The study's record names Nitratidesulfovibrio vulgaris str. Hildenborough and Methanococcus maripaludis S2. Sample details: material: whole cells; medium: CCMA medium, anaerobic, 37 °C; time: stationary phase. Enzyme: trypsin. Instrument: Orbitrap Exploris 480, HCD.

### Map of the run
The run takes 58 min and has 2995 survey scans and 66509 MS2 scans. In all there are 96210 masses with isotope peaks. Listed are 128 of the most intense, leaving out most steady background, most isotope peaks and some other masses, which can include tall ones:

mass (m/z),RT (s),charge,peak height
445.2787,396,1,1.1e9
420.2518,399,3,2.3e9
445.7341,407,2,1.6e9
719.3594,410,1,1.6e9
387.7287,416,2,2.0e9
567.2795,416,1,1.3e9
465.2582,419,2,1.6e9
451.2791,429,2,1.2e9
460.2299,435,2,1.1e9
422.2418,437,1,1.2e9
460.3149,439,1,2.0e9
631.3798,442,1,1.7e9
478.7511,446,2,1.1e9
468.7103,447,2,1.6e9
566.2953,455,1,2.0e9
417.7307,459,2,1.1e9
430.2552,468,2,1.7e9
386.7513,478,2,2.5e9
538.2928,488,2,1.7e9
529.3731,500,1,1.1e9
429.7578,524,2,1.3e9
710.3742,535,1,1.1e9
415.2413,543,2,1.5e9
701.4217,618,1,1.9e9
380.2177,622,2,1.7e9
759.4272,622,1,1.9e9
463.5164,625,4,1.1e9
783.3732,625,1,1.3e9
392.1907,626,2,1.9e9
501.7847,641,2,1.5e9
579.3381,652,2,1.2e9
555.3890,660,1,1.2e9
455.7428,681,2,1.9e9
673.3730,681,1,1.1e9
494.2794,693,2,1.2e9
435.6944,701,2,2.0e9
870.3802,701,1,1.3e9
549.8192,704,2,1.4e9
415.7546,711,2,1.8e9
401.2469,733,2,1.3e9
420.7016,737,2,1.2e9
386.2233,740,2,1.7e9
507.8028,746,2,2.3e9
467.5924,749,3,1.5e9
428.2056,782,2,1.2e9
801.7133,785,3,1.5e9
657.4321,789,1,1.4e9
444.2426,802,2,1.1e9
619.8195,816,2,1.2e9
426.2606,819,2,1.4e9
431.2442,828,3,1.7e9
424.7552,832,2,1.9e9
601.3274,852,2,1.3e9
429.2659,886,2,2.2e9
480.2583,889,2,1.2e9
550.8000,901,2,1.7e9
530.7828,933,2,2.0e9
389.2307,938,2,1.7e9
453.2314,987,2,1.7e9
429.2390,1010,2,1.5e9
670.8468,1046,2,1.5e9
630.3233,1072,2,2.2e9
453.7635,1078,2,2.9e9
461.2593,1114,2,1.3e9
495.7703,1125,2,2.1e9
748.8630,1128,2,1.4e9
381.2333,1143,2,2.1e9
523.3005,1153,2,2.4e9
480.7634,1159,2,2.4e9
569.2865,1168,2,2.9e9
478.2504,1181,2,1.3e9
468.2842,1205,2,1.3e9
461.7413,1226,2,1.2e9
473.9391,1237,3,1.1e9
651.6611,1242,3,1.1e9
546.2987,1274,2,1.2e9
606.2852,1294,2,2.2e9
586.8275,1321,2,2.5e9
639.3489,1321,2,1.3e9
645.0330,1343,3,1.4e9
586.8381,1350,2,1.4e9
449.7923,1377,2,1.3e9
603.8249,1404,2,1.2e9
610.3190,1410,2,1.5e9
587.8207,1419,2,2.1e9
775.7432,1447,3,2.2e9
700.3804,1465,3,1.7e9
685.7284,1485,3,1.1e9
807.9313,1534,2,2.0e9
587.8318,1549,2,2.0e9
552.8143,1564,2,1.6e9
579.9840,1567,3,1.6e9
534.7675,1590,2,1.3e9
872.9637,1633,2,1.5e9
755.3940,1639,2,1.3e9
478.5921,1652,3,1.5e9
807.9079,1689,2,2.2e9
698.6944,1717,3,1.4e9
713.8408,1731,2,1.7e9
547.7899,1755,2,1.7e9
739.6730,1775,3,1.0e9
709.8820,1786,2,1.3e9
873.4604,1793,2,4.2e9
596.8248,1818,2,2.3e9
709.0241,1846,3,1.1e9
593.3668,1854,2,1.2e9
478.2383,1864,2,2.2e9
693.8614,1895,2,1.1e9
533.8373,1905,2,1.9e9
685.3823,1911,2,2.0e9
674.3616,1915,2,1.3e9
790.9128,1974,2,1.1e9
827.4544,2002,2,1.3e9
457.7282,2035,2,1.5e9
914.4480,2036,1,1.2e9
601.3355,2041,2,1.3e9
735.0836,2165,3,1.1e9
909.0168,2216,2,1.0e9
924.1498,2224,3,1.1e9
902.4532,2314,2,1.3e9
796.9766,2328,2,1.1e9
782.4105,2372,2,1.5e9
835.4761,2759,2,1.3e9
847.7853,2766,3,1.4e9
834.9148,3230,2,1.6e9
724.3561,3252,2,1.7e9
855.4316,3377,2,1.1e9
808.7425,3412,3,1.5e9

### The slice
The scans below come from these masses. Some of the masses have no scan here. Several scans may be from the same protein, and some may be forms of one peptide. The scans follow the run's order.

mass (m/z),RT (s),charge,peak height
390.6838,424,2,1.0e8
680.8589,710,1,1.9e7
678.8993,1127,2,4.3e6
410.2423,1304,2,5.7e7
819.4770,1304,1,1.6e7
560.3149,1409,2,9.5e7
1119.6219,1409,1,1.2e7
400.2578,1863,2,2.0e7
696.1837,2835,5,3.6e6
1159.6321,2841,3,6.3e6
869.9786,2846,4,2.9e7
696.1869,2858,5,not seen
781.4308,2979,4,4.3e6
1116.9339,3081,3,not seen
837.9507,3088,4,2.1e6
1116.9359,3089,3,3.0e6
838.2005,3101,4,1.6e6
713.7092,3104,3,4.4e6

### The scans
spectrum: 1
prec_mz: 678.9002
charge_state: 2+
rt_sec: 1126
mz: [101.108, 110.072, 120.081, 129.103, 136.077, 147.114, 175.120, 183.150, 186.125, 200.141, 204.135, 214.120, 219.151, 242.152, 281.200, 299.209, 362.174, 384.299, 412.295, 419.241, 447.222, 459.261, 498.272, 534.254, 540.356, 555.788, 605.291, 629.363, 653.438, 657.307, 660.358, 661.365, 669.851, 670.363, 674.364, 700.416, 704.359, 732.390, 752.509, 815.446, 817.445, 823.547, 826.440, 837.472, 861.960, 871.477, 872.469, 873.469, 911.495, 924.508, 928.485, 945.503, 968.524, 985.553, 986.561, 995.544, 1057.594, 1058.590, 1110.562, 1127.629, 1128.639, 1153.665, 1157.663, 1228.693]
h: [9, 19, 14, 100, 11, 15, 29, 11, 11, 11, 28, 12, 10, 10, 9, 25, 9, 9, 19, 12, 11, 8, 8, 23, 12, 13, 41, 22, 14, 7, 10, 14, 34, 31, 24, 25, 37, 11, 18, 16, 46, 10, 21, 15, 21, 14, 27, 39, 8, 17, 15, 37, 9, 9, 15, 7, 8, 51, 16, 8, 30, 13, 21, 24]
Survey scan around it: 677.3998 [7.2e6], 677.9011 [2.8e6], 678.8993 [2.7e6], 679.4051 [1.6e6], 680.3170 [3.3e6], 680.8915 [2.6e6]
Ranked matches: {"KAVLQLVASNEGK": "confident, 99%"}
Peak identities: 129.103: y1-H2O, 1058.590: y10, 817.445: y8, 605.291: y6, 704.359: y7, 945.503: y9, 204.135: y2, 299.209: b3, 1228.693: y12, 534.254: y5, 1157.663: y11, 412.295: b4, 752.509: b7, 928.485: y9-NH3, 147.114: y1, 653.438: b6, 1153.665: b11, 540.356: b5, 200.141: b2, 186.125: y2-H2O, 447.222: y4, 823.547: b8, 101.108: a1, 281.200: b3-H2O, 384.299: a4

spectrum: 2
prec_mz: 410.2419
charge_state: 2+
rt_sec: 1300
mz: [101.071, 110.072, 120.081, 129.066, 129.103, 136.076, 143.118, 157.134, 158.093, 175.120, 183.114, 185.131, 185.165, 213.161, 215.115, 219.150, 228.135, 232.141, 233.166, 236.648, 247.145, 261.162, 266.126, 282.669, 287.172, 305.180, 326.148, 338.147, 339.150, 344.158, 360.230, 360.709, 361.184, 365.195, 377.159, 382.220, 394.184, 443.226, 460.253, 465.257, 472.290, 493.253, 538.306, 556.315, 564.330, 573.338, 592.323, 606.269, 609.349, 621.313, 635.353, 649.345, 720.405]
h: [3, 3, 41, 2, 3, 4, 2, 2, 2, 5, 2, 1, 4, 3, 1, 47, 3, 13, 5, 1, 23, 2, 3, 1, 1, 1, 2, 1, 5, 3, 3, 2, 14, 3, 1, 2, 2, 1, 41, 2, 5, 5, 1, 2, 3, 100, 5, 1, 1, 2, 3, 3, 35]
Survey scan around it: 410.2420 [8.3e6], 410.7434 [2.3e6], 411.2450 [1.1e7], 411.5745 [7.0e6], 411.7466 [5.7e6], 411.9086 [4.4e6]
Ranked matches: {"VFLVEGR": "confident, 99%"}
Peak identities: 573.338: y5, 219.150: a2, 460.253: y4, 120.081: F immonium, 720.405: y6, 247.145: b2, 361.184: y3, 232.141: y2, 233.166: int. FL-CO, 175.120: y1, 185.165: int. LV-CO, 360.230: b3, 213.161: int. LV, 344.158: y3-NH3, 261.162: int. FL, 158.093: y1-NH3, 360.709: y6^2, 556.315: y5-NH3, 215.115: y2-NH3, 443.226: y4-NH3, 287.172: y5^2

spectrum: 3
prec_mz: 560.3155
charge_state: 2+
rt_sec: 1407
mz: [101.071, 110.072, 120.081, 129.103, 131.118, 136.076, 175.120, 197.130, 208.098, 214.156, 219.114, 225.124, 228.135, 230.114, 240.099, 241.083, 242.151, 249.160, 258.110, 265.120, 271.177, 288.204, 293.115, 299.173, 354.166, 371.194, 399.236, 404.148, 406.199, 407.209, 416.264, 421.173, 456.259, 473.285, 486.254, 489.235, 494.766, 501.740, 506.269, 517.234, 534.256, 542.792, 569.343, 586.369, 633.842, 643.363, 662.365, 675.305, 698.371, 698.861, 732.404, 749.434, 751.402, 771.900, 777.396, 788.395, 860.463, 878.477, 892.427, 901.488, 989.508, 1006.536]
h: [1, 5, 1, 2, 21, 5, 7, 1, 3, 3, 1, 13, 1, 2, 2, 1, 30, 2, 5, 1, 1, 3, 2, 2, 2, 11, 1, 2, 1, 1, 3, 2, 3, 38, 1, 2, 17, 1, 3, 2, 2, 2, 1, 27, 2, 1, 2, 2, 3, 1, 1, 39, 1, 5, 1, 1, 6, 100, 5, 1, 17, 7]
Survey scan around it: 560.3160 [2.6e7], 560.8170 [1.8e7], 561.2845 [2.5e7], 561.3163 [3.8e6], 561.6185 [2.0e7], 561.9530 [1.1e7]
Ranked matches: {"LQEYIGQLR": "confident, 99%"}
Peak identities: 878.477: y7, 749.434: y6, 473.285: y4, 242.151: b2, 586.369: y5, 494.766: y8-H2O^2, 989.508: y8-NH3, 225.124: b2-NH3, 371.194: b3, 1006.536: y8, 175.120: y1, 860.463: y7-H2O, 258.110: int. QE, 136.076: Y immonium, 214.156: a2, 456.259: y4-NH3, 288.204: y2, 416.264: y3, 354.166: b3-NH3, 534.256: b4, 421.173: int. QEY, 293.115: int. EY, 517.234: b4-NH3, 299.173: int. IGQ, 230.114: int. QE-CO, 240.099: int. QE-H2O, 271.177: y2-NH3, 569.343: y5-NH3, 265.120: int. EY-CO, 732.404: y6-NH3, 101.071: Q immonium, 406.199: int. EYI, 399.236: y3-NH3

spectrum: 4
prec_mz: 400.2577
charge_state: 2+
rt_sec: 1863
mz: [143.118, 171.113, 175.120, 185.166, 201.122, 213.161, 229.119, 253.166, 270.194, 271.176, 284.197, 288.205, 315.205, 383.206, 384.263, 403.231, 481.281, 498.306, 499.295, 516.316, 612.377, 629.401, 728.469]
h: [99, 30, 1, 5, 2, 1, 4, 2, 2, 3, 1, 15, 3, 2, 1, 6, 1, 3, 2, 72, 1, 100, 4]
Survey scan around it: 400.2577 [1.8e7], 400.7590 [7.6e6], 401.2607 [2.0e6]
Ranked matches: {"AVIDIRI": "leaning, 70%"}
Peak identities: 629.401: y5, 143.118: a2, 516.316: y4, 171.113: b2, 288.205: y2, 185.166: int. VI-CO, 728.469: y6, 229.119: int. ID, 315.205: y5^2, 271.176: y2-NH3, 498.306: y4-H2O, 201.122: int. ID-CO, 499.295: y4-NH3, 270.194: y2-H2O, 612.377: y5-NH3, 384.263: y3-NH3, 284.197: b3, 213.161: int. VI

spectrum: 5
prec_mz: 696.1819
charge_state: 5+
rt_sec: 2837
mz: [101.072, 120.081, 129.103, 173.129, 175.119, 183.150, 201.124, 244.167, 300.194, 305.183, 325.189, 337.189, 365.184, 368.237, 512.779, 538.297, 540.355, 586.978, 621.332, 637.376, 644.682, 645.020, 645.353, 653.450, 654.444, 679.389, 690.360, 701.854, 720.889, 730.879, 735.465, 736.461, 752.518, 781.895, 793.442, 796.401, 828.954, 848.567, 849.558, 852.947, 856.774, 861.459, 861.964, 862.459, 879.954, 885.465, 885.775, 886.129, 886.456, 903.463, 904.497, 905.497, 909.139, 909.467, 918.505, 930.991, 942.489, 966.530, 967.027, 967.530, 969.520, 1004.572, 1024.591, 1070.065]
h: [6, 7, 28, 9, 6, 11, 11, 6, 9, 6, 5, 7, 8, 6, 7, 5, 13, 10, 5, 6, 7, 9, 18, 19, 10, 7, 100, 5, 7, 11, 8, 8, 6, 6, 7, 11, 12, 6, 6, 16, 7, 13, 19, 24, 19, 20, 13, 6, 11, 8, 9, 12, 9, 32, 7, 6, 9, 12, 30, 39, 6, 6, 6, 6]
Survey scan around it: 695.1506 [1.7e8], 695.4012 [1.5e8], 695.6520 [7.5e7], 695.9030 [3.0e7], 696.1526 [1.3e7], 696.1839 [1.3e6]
Against scan 1, this peptide measures about 2120.09 Da heavier. The peaks in common include scan 1's b5, b6 and b7.
Ranked matches: {"KAVLQLVASNEGKGQALDDVAEEIENILREPK": "tentative, 60%"}
Peak identities: 129.103: y1-H2O, 885.465: y15^2, 653.450: b6, 540.355: b5, 909.139: y25^3, 735.465: b7-NH3, 720.889: y12^2, 101.072: Q immonium, 1070.065: y19^2, 752.518: b7, 969.520: b19^2, 368.237: b7-NH3^2, 244.167: y2

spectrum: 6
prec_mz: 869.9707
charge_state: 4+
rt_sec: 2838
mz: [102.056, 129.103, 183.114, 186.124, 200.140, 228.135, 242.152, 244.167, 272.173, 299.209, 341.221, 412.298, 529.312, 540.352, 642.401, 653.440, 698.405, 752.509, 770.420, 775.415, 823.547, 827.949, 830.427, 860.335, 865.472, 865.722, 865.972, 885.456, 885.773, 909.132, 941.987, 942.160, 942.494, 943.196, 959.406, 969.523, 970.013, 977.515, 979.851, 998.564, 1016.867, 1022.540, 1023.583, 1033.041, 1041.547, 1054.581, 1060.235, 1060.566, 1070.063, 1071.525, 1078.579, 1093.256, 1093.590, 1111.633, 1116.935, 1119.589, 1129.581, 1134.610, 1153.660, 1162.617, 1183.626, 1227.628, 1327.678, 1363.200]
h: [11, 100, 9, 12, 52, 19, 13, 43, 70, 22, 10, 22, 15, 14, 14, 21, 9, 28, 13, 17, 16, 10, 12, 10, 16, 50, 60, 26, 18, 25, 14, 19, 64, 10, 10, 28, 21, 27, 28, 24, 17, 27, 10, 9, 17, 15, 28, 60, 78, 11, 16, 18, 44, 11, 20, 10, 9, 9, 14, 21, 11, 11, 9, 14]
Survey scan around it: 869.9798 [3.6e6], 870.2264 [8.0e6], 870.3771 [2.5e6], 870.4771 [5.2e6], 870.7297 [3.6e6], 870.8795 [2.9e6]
Against scan 1, this peptide measures about 2120.07 Da heavier. The peaks in common include that scan's b2, b3, b4, b5, b6, b7, b8 and b11.
Ranked matches: {"KAVLQLVASNEGKGQALDDVAEEIENILREPK": "fairly confident, 90%"}
Peak identities: 129.103: y1-H2O, 1070.063: y19^2, 1060.566: y29^3+i, 865.972: precursor-NH3^4+i, 200.140: b2, 865.722: precursor-NH3^4, 1093.590: y30^3+i, 244.167: y2, 752.509: b7, 1060.235: y29^3, 979.851: y27^3, 969.523: b19^2, 1022.540: y28^3, 977.515: y17^2, 885.456: y15^2, 909.132: y25^3, 998.564: y8, 412.298: b4, 299.209: b3, 653.440: b6, 1162.617: y21^2, 1116.935: y31^3, 228.135: int. NI, 942.160: y26^3, 1093.256: y30^3, 1041.547: y18^2, 775.415: y21^3, 823.547: b8, 865.472: precursor-H2O^4, 1078.579: b30^3, 1054.581: b21^2, 529.312: y4, 1363.200: y25^2, 540.352: b5, 642.401: y5, 1153.660: b11, 941.987: y16^2, 242.152: int. LQ, 770.420: y13^2, 186.124: int. GK, 1183.626: b23^2, 102.056: E immonium, 827.949: y14^2, 341.221: int. VLQ, 1327.678: y24^2, 183.114: b2-NH3, 698.405: b14^2, 1033.041: y18-NH3^2

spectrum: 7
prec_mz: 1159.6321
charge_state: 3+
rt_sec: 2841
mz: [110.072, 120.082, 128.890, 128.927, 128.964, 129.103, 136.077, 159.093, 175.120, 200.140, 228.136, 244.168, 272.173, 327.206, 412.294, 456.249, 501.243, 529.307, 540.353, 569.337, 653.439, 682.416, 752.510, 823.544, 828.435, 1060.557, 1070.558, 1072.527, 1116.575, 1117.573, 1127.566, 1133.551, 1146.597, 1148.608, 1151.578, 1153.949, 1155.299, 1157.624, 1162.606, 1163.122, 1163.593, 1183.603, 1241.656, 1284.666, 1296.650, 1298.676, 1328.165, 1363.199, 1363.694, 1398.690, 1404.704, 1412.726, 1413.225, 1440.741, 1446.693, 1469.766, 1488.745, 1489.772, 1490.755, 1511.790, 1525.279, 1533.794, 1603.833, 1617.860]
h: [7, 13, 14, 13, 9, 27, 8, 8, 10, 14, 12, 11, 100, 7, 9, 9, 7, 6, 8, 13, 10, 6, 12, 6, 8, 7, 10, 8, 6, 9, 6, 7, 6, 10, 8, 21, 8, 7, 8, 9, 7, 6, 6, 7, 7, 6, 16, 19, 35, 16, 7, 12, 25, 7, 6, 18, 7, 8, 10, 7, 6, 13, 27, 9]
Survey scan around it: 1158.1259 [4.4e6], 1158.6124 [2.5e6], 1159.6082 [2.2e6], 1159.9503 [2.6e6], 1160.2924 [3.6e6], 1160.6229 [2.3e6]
The same neutral mass as scan 6, at another charge and at about the same time. The peaks in common include scan 6's b6, b7, b8, b23^2, y2, y4, y21^2 and y25^2.
Ranked matches: {"KAVLQLVASNEGKGQALDDVAEEIENILREPK": "fairly confident, 90%"}
Peak identities: 1363.694: y25^2+i, 129.103: y1-H2O, 1413.225: y26^2+i, 1153.949: precursor-NH3^3, 1363.199: y25^2, 200.140: b2, 1412.726: y26^2, 752.510: b7, 244.168: y2, 653.439: b6, 412.294: b4, 540.353: b5, 1162.606: y21^2, 1440.741: y12, 529.307: y4, 1183.603: b23^2, 823.544: b8
Probable second peptide in the scan: NIVELLAEEVNKAGGINGNKVELIVEDDGGDPR (3+), giving 175.120: y1, 228.136: b2, 272.173: y2, 327.206: b3, 456.249: b4, 501.243: y5, 682.416: b6

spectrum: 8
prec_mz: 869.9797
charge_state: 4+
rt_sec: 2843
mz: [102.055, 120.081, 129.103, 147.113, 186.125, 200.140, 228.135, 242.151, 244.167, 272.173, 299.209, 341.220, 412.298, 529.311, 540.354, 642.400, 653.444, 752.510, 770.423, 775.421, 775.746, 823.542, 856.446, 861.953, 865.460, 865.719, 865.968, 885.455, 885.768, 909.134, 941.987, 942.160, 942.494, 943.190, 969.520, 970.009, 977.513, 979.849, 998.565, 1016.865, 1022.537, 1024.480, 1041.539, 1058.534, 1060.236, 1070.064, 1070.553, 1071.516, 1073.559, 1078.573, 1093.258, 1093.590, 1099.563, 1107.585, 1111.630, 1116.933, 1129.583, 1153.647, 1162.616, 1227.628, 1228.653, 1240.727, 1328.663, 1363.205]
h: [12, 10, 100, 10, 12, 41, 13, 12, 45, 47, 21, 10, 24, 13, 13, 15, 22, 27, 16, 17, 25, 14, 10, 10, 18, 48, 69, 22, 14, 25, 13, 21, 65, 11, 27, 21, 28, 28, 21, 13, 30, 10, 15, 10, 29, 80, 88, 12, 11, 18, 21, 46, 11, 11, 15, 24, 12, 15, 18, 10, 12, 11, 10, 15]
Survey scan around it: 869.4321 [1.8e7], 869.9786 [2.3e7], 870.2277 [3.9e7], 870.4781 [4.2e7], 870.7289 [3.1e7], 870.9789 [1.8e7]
Same neutral mass as scan 7, at another charge and at about the same time. The peaks in common include that scan's b5, b6, b7, b8, y2, y4, y21^2 and y25^2.
Ranked matches: {"KAVLQLVASNEGKGQALDDVAEEIENILREPK": "confident, 99%"}
Peak identities: 129.103: y1-H2O, 1070.064: y19^2, 865.968: precursor-NH3^4+i, 942.494: y26^3+i, 865.719: precursor-NH3^4, 1093.590: y30^3+i, 244.167: y2, 200.140: b2, 1022.537: y28^3, 1060.236: y29^3, 977.513: y17^2, 979.849: y27^3, 752.510: b7, 969.520: b19^2, 909.134: y25^3, 1116.933: y31^3, 412.298: b4, 885.455: y15^2, 653.444: b6, 942.160: y26^3, 998.565: y8, 299.209: b3, 1093.258: y30^3, 1078.573: b30^3, 865.460: precursor-H2O^4, 1162.616: y21^2, 775.421: y21^3, 770.423: y13^2, 1153.647: b11, 1041.539: y18^2, 642.400: y5, 1363.205: y25^2, 1111.630: y9, 823.542: b8, 529.311: y4, 540.354: b5, 228.135: int. NI, 941.987: y16^2, 102.055: E immonium, 242.151: int. LQ, 186.125: int. GK, 341.220: int. VLQ, 856.446: y23^3, 147.113: y1

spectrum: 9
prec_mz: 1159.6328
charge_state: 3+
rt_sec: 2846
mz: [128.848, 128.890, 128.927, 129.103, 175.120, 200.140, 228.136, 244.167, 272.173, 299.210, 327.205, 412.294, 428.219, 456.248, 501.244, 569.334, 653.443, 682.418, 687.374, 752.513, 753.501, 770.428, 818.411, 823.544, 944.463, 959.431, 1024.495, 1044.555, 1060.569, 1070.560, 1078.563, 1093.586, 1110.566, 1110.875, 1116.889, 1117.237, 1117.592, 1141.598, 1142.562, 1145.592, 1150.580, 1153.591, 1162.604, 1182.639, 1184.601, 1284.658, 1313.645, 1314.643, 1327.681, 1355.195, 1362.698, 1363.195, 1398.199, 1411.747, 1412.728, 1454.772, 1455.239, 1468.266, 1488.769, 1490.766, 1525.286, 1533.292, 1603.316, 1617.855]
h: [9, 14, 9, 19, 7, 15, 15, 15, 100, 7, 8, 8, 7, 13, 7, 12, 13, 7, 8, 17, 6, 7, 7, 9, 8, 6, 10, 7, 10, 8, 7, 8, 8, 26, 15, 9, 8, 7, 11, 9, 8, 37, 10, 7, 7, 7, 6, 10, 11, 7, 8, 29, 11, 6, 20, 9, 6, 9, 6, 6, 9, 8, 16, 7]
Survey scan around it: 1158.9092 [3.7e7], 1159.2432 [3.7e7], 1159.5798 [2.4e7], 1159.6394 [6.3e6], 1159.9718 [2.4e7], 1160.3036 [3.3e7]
The same precursor as scan 7 and at about the same time. The peaks in common include that scan's b2, b4, b6, b7, b8, y2, y25^2 and y26^2.
Ranked matches: {"KAVLQLVASNEGKGQALDDVAEEIENILREPK": "fairly confident, 90%"}
Peak identities: 1363.195: y25^2, 1412.728: y26^2, 129.103: y1-H2O, 752.513: b7, 200.140: b2, 244.167: y2, 653.443: b6, 1327.681: y24^2, 823.544: b8, 1533.292: y28^2, 412.294: b4, 770.428: y13^2, 428.219: int. QALD, 299.210: b3
Probable second peptide in the scan: NIVELLAEEVNKAGGINGNKVELIVEDDGGDPR (3+), giving 175.120: y1, 228.136: b2, 272.173: y2, 327.205: b3, 456.248: b4, 501.244: y5, 569.334: b5, 682.418: b6

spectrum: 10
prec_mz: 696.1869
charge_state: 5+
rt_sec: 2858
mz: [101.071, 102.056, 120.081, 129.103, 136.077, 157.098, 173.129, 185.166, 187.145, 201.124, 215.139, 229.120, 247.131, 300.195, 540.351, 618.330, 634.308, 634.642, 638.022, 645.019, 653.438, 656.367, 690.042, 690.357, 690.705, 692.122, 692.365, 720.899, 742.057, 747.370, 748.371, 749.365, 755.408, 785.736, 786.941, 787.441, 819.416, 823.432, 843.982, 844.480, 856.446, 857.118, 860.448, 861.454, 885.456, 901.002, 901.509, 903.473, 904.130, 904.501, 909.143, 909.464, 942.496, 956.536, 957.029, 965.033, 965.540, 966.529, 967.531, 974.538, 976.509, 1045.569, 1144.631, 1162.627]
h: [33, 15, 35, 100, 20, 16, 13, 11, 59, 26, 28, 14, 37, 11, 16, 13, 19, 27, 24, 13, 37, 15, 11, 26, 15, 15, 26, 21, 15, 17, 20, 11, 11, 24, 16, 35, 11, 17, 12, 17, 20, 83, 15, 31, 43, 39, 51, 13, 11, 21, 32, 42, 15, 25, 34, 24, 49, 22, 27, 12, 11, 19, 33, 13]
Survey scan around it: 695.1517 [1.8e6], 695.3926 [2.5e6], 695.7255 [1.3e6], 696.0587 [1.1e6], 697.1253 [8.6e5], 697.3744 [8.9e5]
The same neutral mass as scan 8, at another charge and at about the same time. Shared peaks include that scan's b5, b6, y15^2, y21^2, y23^3 and y25^3.
Ranked matches: {"KAVLQLVASNEGKGQALDDVAEEIENILREPK": "tentative, 55%"}
Peak identities: 129.103: y1-H2O, 885.456: y15^2, 653.438: b6, 101.071: Q immonium, 909.143: y25^3, 720.899: y12^2, 856.446: y23^3, 1045.569: b21-H2O^2, 540.351: b5, 102.056: E immonium, 1162.627: y21^2, 819.416: y14-NH3^2

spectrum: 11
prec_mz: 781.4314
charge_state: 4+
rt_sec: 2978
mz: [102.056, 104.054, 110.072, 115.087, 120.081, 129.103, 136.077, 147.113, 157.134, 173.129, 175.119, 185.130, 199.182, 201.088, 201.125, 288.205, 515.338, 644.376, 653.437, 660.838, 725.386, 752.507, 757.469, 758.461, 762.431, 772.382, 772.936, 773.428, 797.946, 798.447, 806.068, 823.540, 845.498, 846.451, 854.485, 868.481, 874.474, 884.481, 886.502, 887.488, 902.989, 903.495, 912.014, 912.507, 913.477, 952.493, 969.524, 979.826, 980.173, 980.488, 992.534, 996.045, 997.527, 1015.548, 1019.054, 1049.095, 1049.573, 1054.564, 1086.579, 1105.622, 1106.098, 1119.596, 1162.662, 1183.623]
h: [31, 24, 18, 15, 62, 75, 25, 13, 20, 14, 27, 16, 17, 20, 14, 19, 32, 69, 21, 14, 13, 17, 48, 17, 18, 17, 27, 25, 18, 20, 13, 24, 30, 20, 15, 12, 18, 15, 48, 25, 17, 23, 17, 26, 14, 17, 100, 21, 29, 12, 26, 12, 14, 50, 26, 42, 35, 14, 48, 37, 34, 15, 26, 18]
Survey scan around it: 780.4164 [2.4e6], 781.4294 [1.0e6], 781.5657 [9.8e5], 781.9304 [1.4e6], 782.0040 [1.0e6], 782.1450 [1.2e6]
Relative to scan 6, this peptide measures about 354.16 Da lighter. The peaks in common include that scan's b6, b7, b8, b19^2, b21^2 and b23^2.
Ranked matches: {"KAVLQLVASNEGKGQALDDVAEEIENILR": "confident, 99%"}
Peak identities: 969.524: b19^2, 644.376: y5, 1015.548: y8, 1086.579: y9, 886.502: y7, 757.469: y6, 515.338: y4, 102.056: E immonium, 845.498: b17-H2O^2, 175.119: y1, 1019.054: b20^2, 823.540: b8, 903.495: b18-NH3^2, 653.437: b6, 201.088: int. AE, 157.134: int. AL-CO, 798.447: b16^2+i, 288.205: y2, 1183.623: b23^2, 762.431: b15^2, 797.946: b16^2, 912.014: b18^2, 902.989: b18-H2O^2, 752.507: b7, 185.130: int. AL, 854.485: b17^2, 997.527: y8-H2O, 1054.564: b21^2, 868.481: y7-H2O

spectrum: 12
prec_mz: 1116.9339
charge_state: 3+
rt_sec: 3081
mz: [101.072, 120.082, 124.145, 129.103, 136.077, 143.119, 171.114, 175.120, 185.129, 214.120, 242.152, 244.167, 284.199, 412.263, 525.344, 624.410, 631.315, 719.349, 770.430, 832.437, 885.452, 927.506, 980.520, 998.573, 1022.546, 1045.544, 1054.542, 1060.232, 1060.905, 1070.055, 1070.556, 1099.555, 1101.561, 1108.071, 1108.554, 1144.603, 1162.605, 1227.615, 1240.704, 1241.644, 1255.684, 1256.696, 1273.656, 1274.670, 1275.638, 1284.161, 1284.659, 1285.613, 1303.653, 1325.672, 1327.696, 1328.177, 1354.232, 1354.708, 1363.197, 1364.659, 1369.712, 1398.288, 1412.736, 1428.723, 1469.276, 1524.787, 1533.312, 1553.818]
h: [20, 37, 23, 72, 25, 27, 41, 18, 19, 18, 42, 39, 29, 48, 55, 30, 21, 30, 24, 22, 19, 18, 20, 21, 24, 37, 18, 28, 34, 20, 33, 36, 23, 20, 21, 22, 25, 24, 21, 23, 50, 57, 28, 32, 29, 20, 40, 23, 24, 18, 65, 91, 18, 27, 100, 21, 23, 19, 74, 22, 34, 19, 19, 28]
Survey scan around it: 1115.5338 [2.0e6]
Against scan 6, this peptide measures about 128.07 Da lighter. Recurring here: scan 6's y8, y13^2, y15^2, y19^2, y21^2, y24^2, y25^2 and y29^3.
Ranked matches: {"AVLQLVASNEGKGQALDDVAEEIENILREPK": "fairly confident, 90%"}
Peak identities: 1363.197: y25^2, 1412.736: y26^2, 129.103: y1-H2O, 1327.696: y24^2, 525.344: b5, 412.263: b4, 171.114: b2, 1284.659: y23^2+i, 244.167: y2, 1469.276: y27^2, 1070.556: y19^2+i, 624.410: b6, 284.199: b3, 1275.638: y23-NH3^2, 1060.232: y29^3, 1354.708: y25-NH3^2, 143.119: a2, 1162.605: y21^2, 770.430: y13^2, 1240.704: y10, 998.573: y8, 1284.161: y23^2, 1070.055: y19^2, 101.072: Q immonium, 1533.312: y28^2, 1524.787: y28-NH3^2, 885.452: y15^2

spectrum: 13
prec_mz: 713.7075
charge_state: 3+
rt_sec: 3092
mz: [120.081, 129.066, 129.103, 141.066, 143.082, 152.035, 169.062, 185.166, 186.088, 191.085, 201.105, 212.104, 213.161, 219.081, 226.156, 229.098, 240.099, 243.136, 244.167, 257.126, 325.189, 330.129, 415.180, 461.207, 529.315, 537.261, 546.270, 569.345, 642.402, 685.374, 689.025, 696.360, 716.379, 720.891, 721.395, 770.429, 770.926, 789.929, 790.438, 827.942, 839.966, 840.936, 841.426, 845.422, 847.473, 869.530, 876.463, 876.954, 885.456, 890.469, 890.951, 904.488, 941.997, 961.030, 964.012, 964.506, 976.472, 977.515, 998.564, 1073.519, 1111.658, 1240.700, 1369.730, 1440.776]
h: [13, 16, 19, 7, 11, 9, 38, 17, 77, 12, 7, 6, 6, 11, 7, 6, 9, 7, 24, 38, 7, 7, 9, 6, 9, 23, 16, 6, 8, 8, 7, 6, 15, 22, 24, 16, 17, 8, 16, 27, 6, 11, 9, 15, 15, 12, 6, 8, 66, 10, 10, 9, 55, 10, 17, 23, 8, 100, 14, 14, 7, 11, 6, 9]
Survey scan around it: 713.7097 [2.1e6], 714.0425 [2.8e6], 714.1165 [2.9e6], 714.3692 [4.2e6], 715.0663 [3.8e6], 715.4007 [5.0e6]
Against scan 12, this peptide measures about 1209.68 Da lighter. The peaks in common include scan 12's y2, y8, y10, y13^2 and y15^2.
Ranked matches: {"GQALDDVAEEIENILREPK": "confident, 99%"}
Peak identities: 977.515: y17^2, 186.088: b2, 885.456: y15^2, 941.997: y16^2, 169.062: b2-NH3, 257.126: b3, 827.942: y14^2, 244.167: y2, 721.395: y12^2+i, 720.891: y12^2, 129.103: y1-H2O, 770.926: y13^2+i, 770.429: y13^2, 998.564: y8, 869.530: y7, 1240.700: y10, 1440.776: y12, 240.099: b3-NH3, 529.315: y4, 642.402: y5, 685.374: y11^2, 243.136: int. EI, 330.129: int. DDV, 1111.658: y9, 226.156: y2-H2O, 1369.730: y11

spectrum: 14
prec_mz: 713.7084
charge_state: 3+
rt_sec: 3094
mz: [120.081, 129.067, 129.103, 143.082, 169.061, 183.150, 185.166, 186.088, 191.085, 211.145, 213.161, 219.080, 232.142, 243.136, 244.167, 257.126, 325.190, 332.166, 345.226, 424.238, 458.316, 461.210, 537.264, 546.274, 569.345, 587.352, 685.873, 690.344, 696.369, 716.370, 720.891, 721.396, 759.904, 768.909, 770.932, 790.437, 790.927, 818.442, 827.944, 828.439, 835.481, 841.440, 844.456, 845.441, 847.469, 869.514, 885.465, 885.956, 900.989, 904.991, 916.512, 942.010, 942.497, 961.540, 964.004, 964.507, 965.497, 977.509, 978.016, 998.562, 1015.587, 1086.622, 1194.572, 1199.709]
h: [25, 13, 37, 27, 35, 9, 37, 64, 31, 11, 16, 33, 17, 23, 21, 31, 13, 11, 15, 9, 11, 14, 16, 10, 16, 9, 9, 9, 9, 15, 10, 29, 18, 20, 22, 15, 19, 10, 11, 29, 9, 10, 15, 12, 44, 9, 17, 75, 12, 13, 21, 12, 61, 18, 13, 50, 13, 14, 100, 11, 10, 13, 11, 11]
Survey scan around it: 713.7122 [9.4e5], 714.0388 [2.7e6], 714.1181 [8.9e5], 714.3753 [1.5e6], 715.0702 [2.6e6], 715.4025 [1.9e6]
The same precursor as scan 13 and at about the same time. Recurring here: that scan's y2, y7, y8, y12^2, y14^2, y15^2, y16^2 and y17^2.
Ranked matches: {"GQALDDVAEEIENILREPK": "fairly confident, 90%"}
Peak identities: 186.088: b2, 129.103: y1-H2O, 169.061: b2-NH3, 257.126: b3, 244.167: y2, 885.465: y15^2, 977.509: y17^2, 942.010: y16^2, 998.562: y8, 827.944: y14^2, 720.891: y12^2, 869.514: y7

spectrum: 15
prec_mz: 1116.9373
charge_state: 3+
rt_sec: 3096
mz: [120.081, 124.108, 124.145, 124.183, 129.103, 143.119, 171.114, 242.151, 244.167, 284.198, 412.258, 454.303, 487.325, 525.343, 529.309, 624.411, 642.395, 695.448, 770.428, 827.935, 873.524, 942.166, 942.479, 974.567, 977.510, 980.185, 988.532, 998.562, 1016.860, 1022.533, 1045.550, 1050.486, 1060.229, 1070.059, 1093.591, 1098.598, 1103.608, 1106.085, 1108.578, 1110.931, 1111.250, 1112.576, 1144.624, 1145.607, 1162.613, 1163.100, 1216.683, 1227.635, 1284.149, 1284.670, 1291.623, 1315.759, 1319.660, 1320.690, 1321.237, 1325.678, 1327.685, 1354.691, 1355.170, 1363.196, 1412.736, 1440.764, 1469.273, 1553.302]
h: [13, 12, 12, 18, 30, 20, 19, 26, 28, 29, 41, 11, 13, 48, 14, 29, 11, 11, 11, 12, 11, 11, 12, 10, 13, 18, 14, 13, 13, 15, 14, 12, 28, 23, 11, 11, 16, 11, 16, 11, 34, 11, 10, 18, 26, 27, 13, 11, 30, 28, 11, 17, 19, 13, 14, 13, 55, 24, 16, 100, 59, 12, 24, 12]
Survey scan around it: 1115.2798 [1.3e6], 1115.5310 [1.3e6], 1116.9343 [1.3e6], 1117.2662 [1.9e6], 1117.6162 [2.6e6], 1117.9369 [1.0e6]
Same precursor as scan 12 and at about the same time. Shared peaks include scan 12's y19^2, y21^2, y23^2, y24^2, y25^2, y26^2, y27^2 and y29^3.
Ranked matches: {"AVLQLVASNEGKGQALDDVAEEIENILREPK": "confident, 99%"}
Peak identities: 1363.196: y25^2, 1412.736: y26^2, 1327.685: y24^2, 525.343: b5, 412.258: b4, 1111.250: precursor-NH3^3, 1284.149: y23^2, 129.103: y1-H2O, 284.198: b3, 624.411: b6, 244.167: y2, 1060.229: y29^3, 1162.613: y21^2, 242.151: int. LQ, 1354.691: y25-NH3^2, 1469.273: y27^2, 1070.059: y19^2, 143.119: a2, 171.114: b2, 1022.533: y28^3, 529.309: y4, 998.562: y8, 977.510: y17^2, 1440.764: y12, 1553.302: b29^2, 827.935: y14^2, 695.448: b7, 454.303: int. VLQL, 642.395: y5, 1110.931: precursor-H2O^3, 770.428: y13^2

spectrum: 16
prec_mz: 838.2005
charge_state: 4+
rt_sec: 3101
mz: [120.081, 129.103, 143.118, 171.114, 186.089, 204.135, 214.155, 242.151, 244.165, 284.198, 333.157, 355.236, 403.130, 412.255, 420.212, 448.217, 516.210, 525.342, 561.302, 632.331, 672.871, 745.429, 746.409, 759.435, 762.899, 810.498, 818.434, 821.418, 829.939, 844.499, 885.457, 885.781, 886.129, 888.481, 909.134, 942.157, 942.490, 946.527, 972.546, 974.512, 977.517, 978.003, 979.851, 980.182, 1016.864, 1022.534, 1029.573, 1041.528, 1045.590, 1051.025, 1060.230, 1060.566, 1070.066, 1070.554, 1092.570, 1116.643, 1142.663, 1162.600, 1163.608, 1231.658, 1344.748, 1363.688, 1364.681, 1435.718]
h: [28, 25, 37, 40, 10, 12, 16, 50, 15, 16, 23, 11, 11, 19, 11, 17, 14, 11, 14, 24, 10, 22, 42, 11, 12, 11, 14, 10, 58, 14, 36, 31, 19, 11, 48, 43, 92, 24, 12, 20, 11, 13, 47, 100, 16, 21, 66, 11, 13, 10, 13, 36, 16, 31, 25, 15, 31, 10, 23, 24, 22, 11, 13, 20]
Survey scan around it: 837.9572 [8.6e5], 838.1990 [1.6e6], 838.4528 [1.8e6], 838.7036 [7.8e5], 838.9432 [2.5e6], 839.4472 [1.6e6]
Ranked matches: {"AVLQLVASN(deam)EGKGQALDDVAEEIENILREPK": "doubtful, 25%", "AVLQLVASNEGKGQALDDVAEEIENILREPK picked at isotope +1": "doubtful, 25%", "AVLQLVASNEGKGQ(deam)ALDDVAEEIENILREPK": "doubtful, 15%", "AVLQLVASNEGKGQALDDVAEEIEN(deam)ILREPK": "doubtful, 10%"}
Peak identities, assuming the first: 980.182: y27^3, 942.490: y26^3, 171.114: b2, 143.118: a2, 1060.566: y29^3, 885.457: y15^2, 885.781: y24^3, 129.103: y1-H2O, 412.255: b4, 1070.066: y19^2, 284.198: b3, 244.165: y2, 818.434: y22^3, 525.342: b5, 977.517: y17^2, 355.236: int. LQL, 1363.688: y25^2, 1041.528: y18^2, 1162.600: y21^2

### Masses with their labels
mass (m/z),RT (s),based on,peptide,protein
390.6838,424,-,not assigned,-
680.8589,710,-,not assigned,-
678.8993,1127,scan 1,KAVLQLVASNEGK,Peptidyl-prolyl cis-trans isomerase domain protein (Q72AT9)
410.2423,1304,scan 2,VFLVEGR,Peptidyl-prolyl cis-trans isomerase domain protein (Q72AT9)
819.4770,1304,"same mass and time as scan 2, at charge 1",VFLVEGR,Peptidyl-prolyl cis-trans isomerase domain protein (Q72AT9)
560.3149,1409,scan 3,LQEYIGQLR,Peptidyl-prolyl cis-trans isomerase domain protein (Q72AT9)
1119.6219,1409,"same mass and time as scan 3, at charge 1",LQEYIGQLR,Peptidyl-prolyl cis-trans isomerase domain protein (Q72AT9)
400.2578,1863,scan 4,AVIDIRI (uncertain),"Peptidyl-prolyl cis-trans isomerase domain protein (Q72AT9), if the peptide is right"
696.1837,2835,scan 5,KAVLQLVASNEGKGQALDDVAEEIENILREPK (uncertain),"Peptidyl-prolyl cis-trans isomerase domain protein (Q72AT9), if the peptide is right"
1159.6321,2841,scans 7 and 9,KAVLQLVASNEGKGQALDDVAEEIENILREPK,Peptidyl-prolyl cis-trans isomerase domain protein (Q72AT9)
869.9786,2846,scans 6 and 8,KAVLQLVASNEGKGQALDDVAEEIENILREPK,Peptidyl-prolyl cis-trans isomerase domain protein (Q72AT9)
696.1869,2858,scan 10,KAVLQLVASNEGKGQALDDVAEEIENILREPK (uncertain),"Peptidyl-prolyl cis-trans isomerase domain protein (Q72AT9), if the peptide is right"
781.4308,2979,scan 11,KAVLQLVASNEGKGQALDDVAEEIENILR,Peptidyl-prolyl cis-trans isomerase domain protein (Q72AT9)
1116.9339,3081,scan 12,AVLQLVASNEGKGQALDDVAEEIENILREPK,Peptidyl-prolyl cis-trans isomerase domain protein (Q72AT9)
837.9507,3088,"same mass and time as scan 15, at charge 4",AVLQLVASNEGKGQALDDVAEEIENILREPK,Peptidyl-prolyl cis-trans isomerase domain protein (Q72AT9)
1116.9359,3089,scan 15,AVLQLVASNEGKGQALDDVAEEIENILREPK,Peptidyl-prolyl cis-trans isomerase domain protein (Q72AT9)
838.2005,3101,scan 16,AVLQLVASN(deam)EGKGQALDDVAEEIENILREPK (only a guess),"Peptidyl-prolyl cis-trans isomerase domain protein (Q72AT9), if the peptide is right"
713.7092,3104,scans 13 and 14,GQALDDVAEEIENILREPK,Peptidyl-prolyl cis-trans isomerase domain protein (Q72AT9)

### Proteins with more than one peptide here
- Scans 1, 2, 3, 6, 7, 8, 9, 11, 12, 13, 14 and 15: 7 peptides of Peptidyl-prolyl cis-trans isomerase domain protein (DVU_1901, Q72AT9, Nitratidesulfovibrio vulgaris). These scans cover residues 288-326 and 331-339 of its 348 residues. Scans 4, 5, 10 and 16 may belong here too.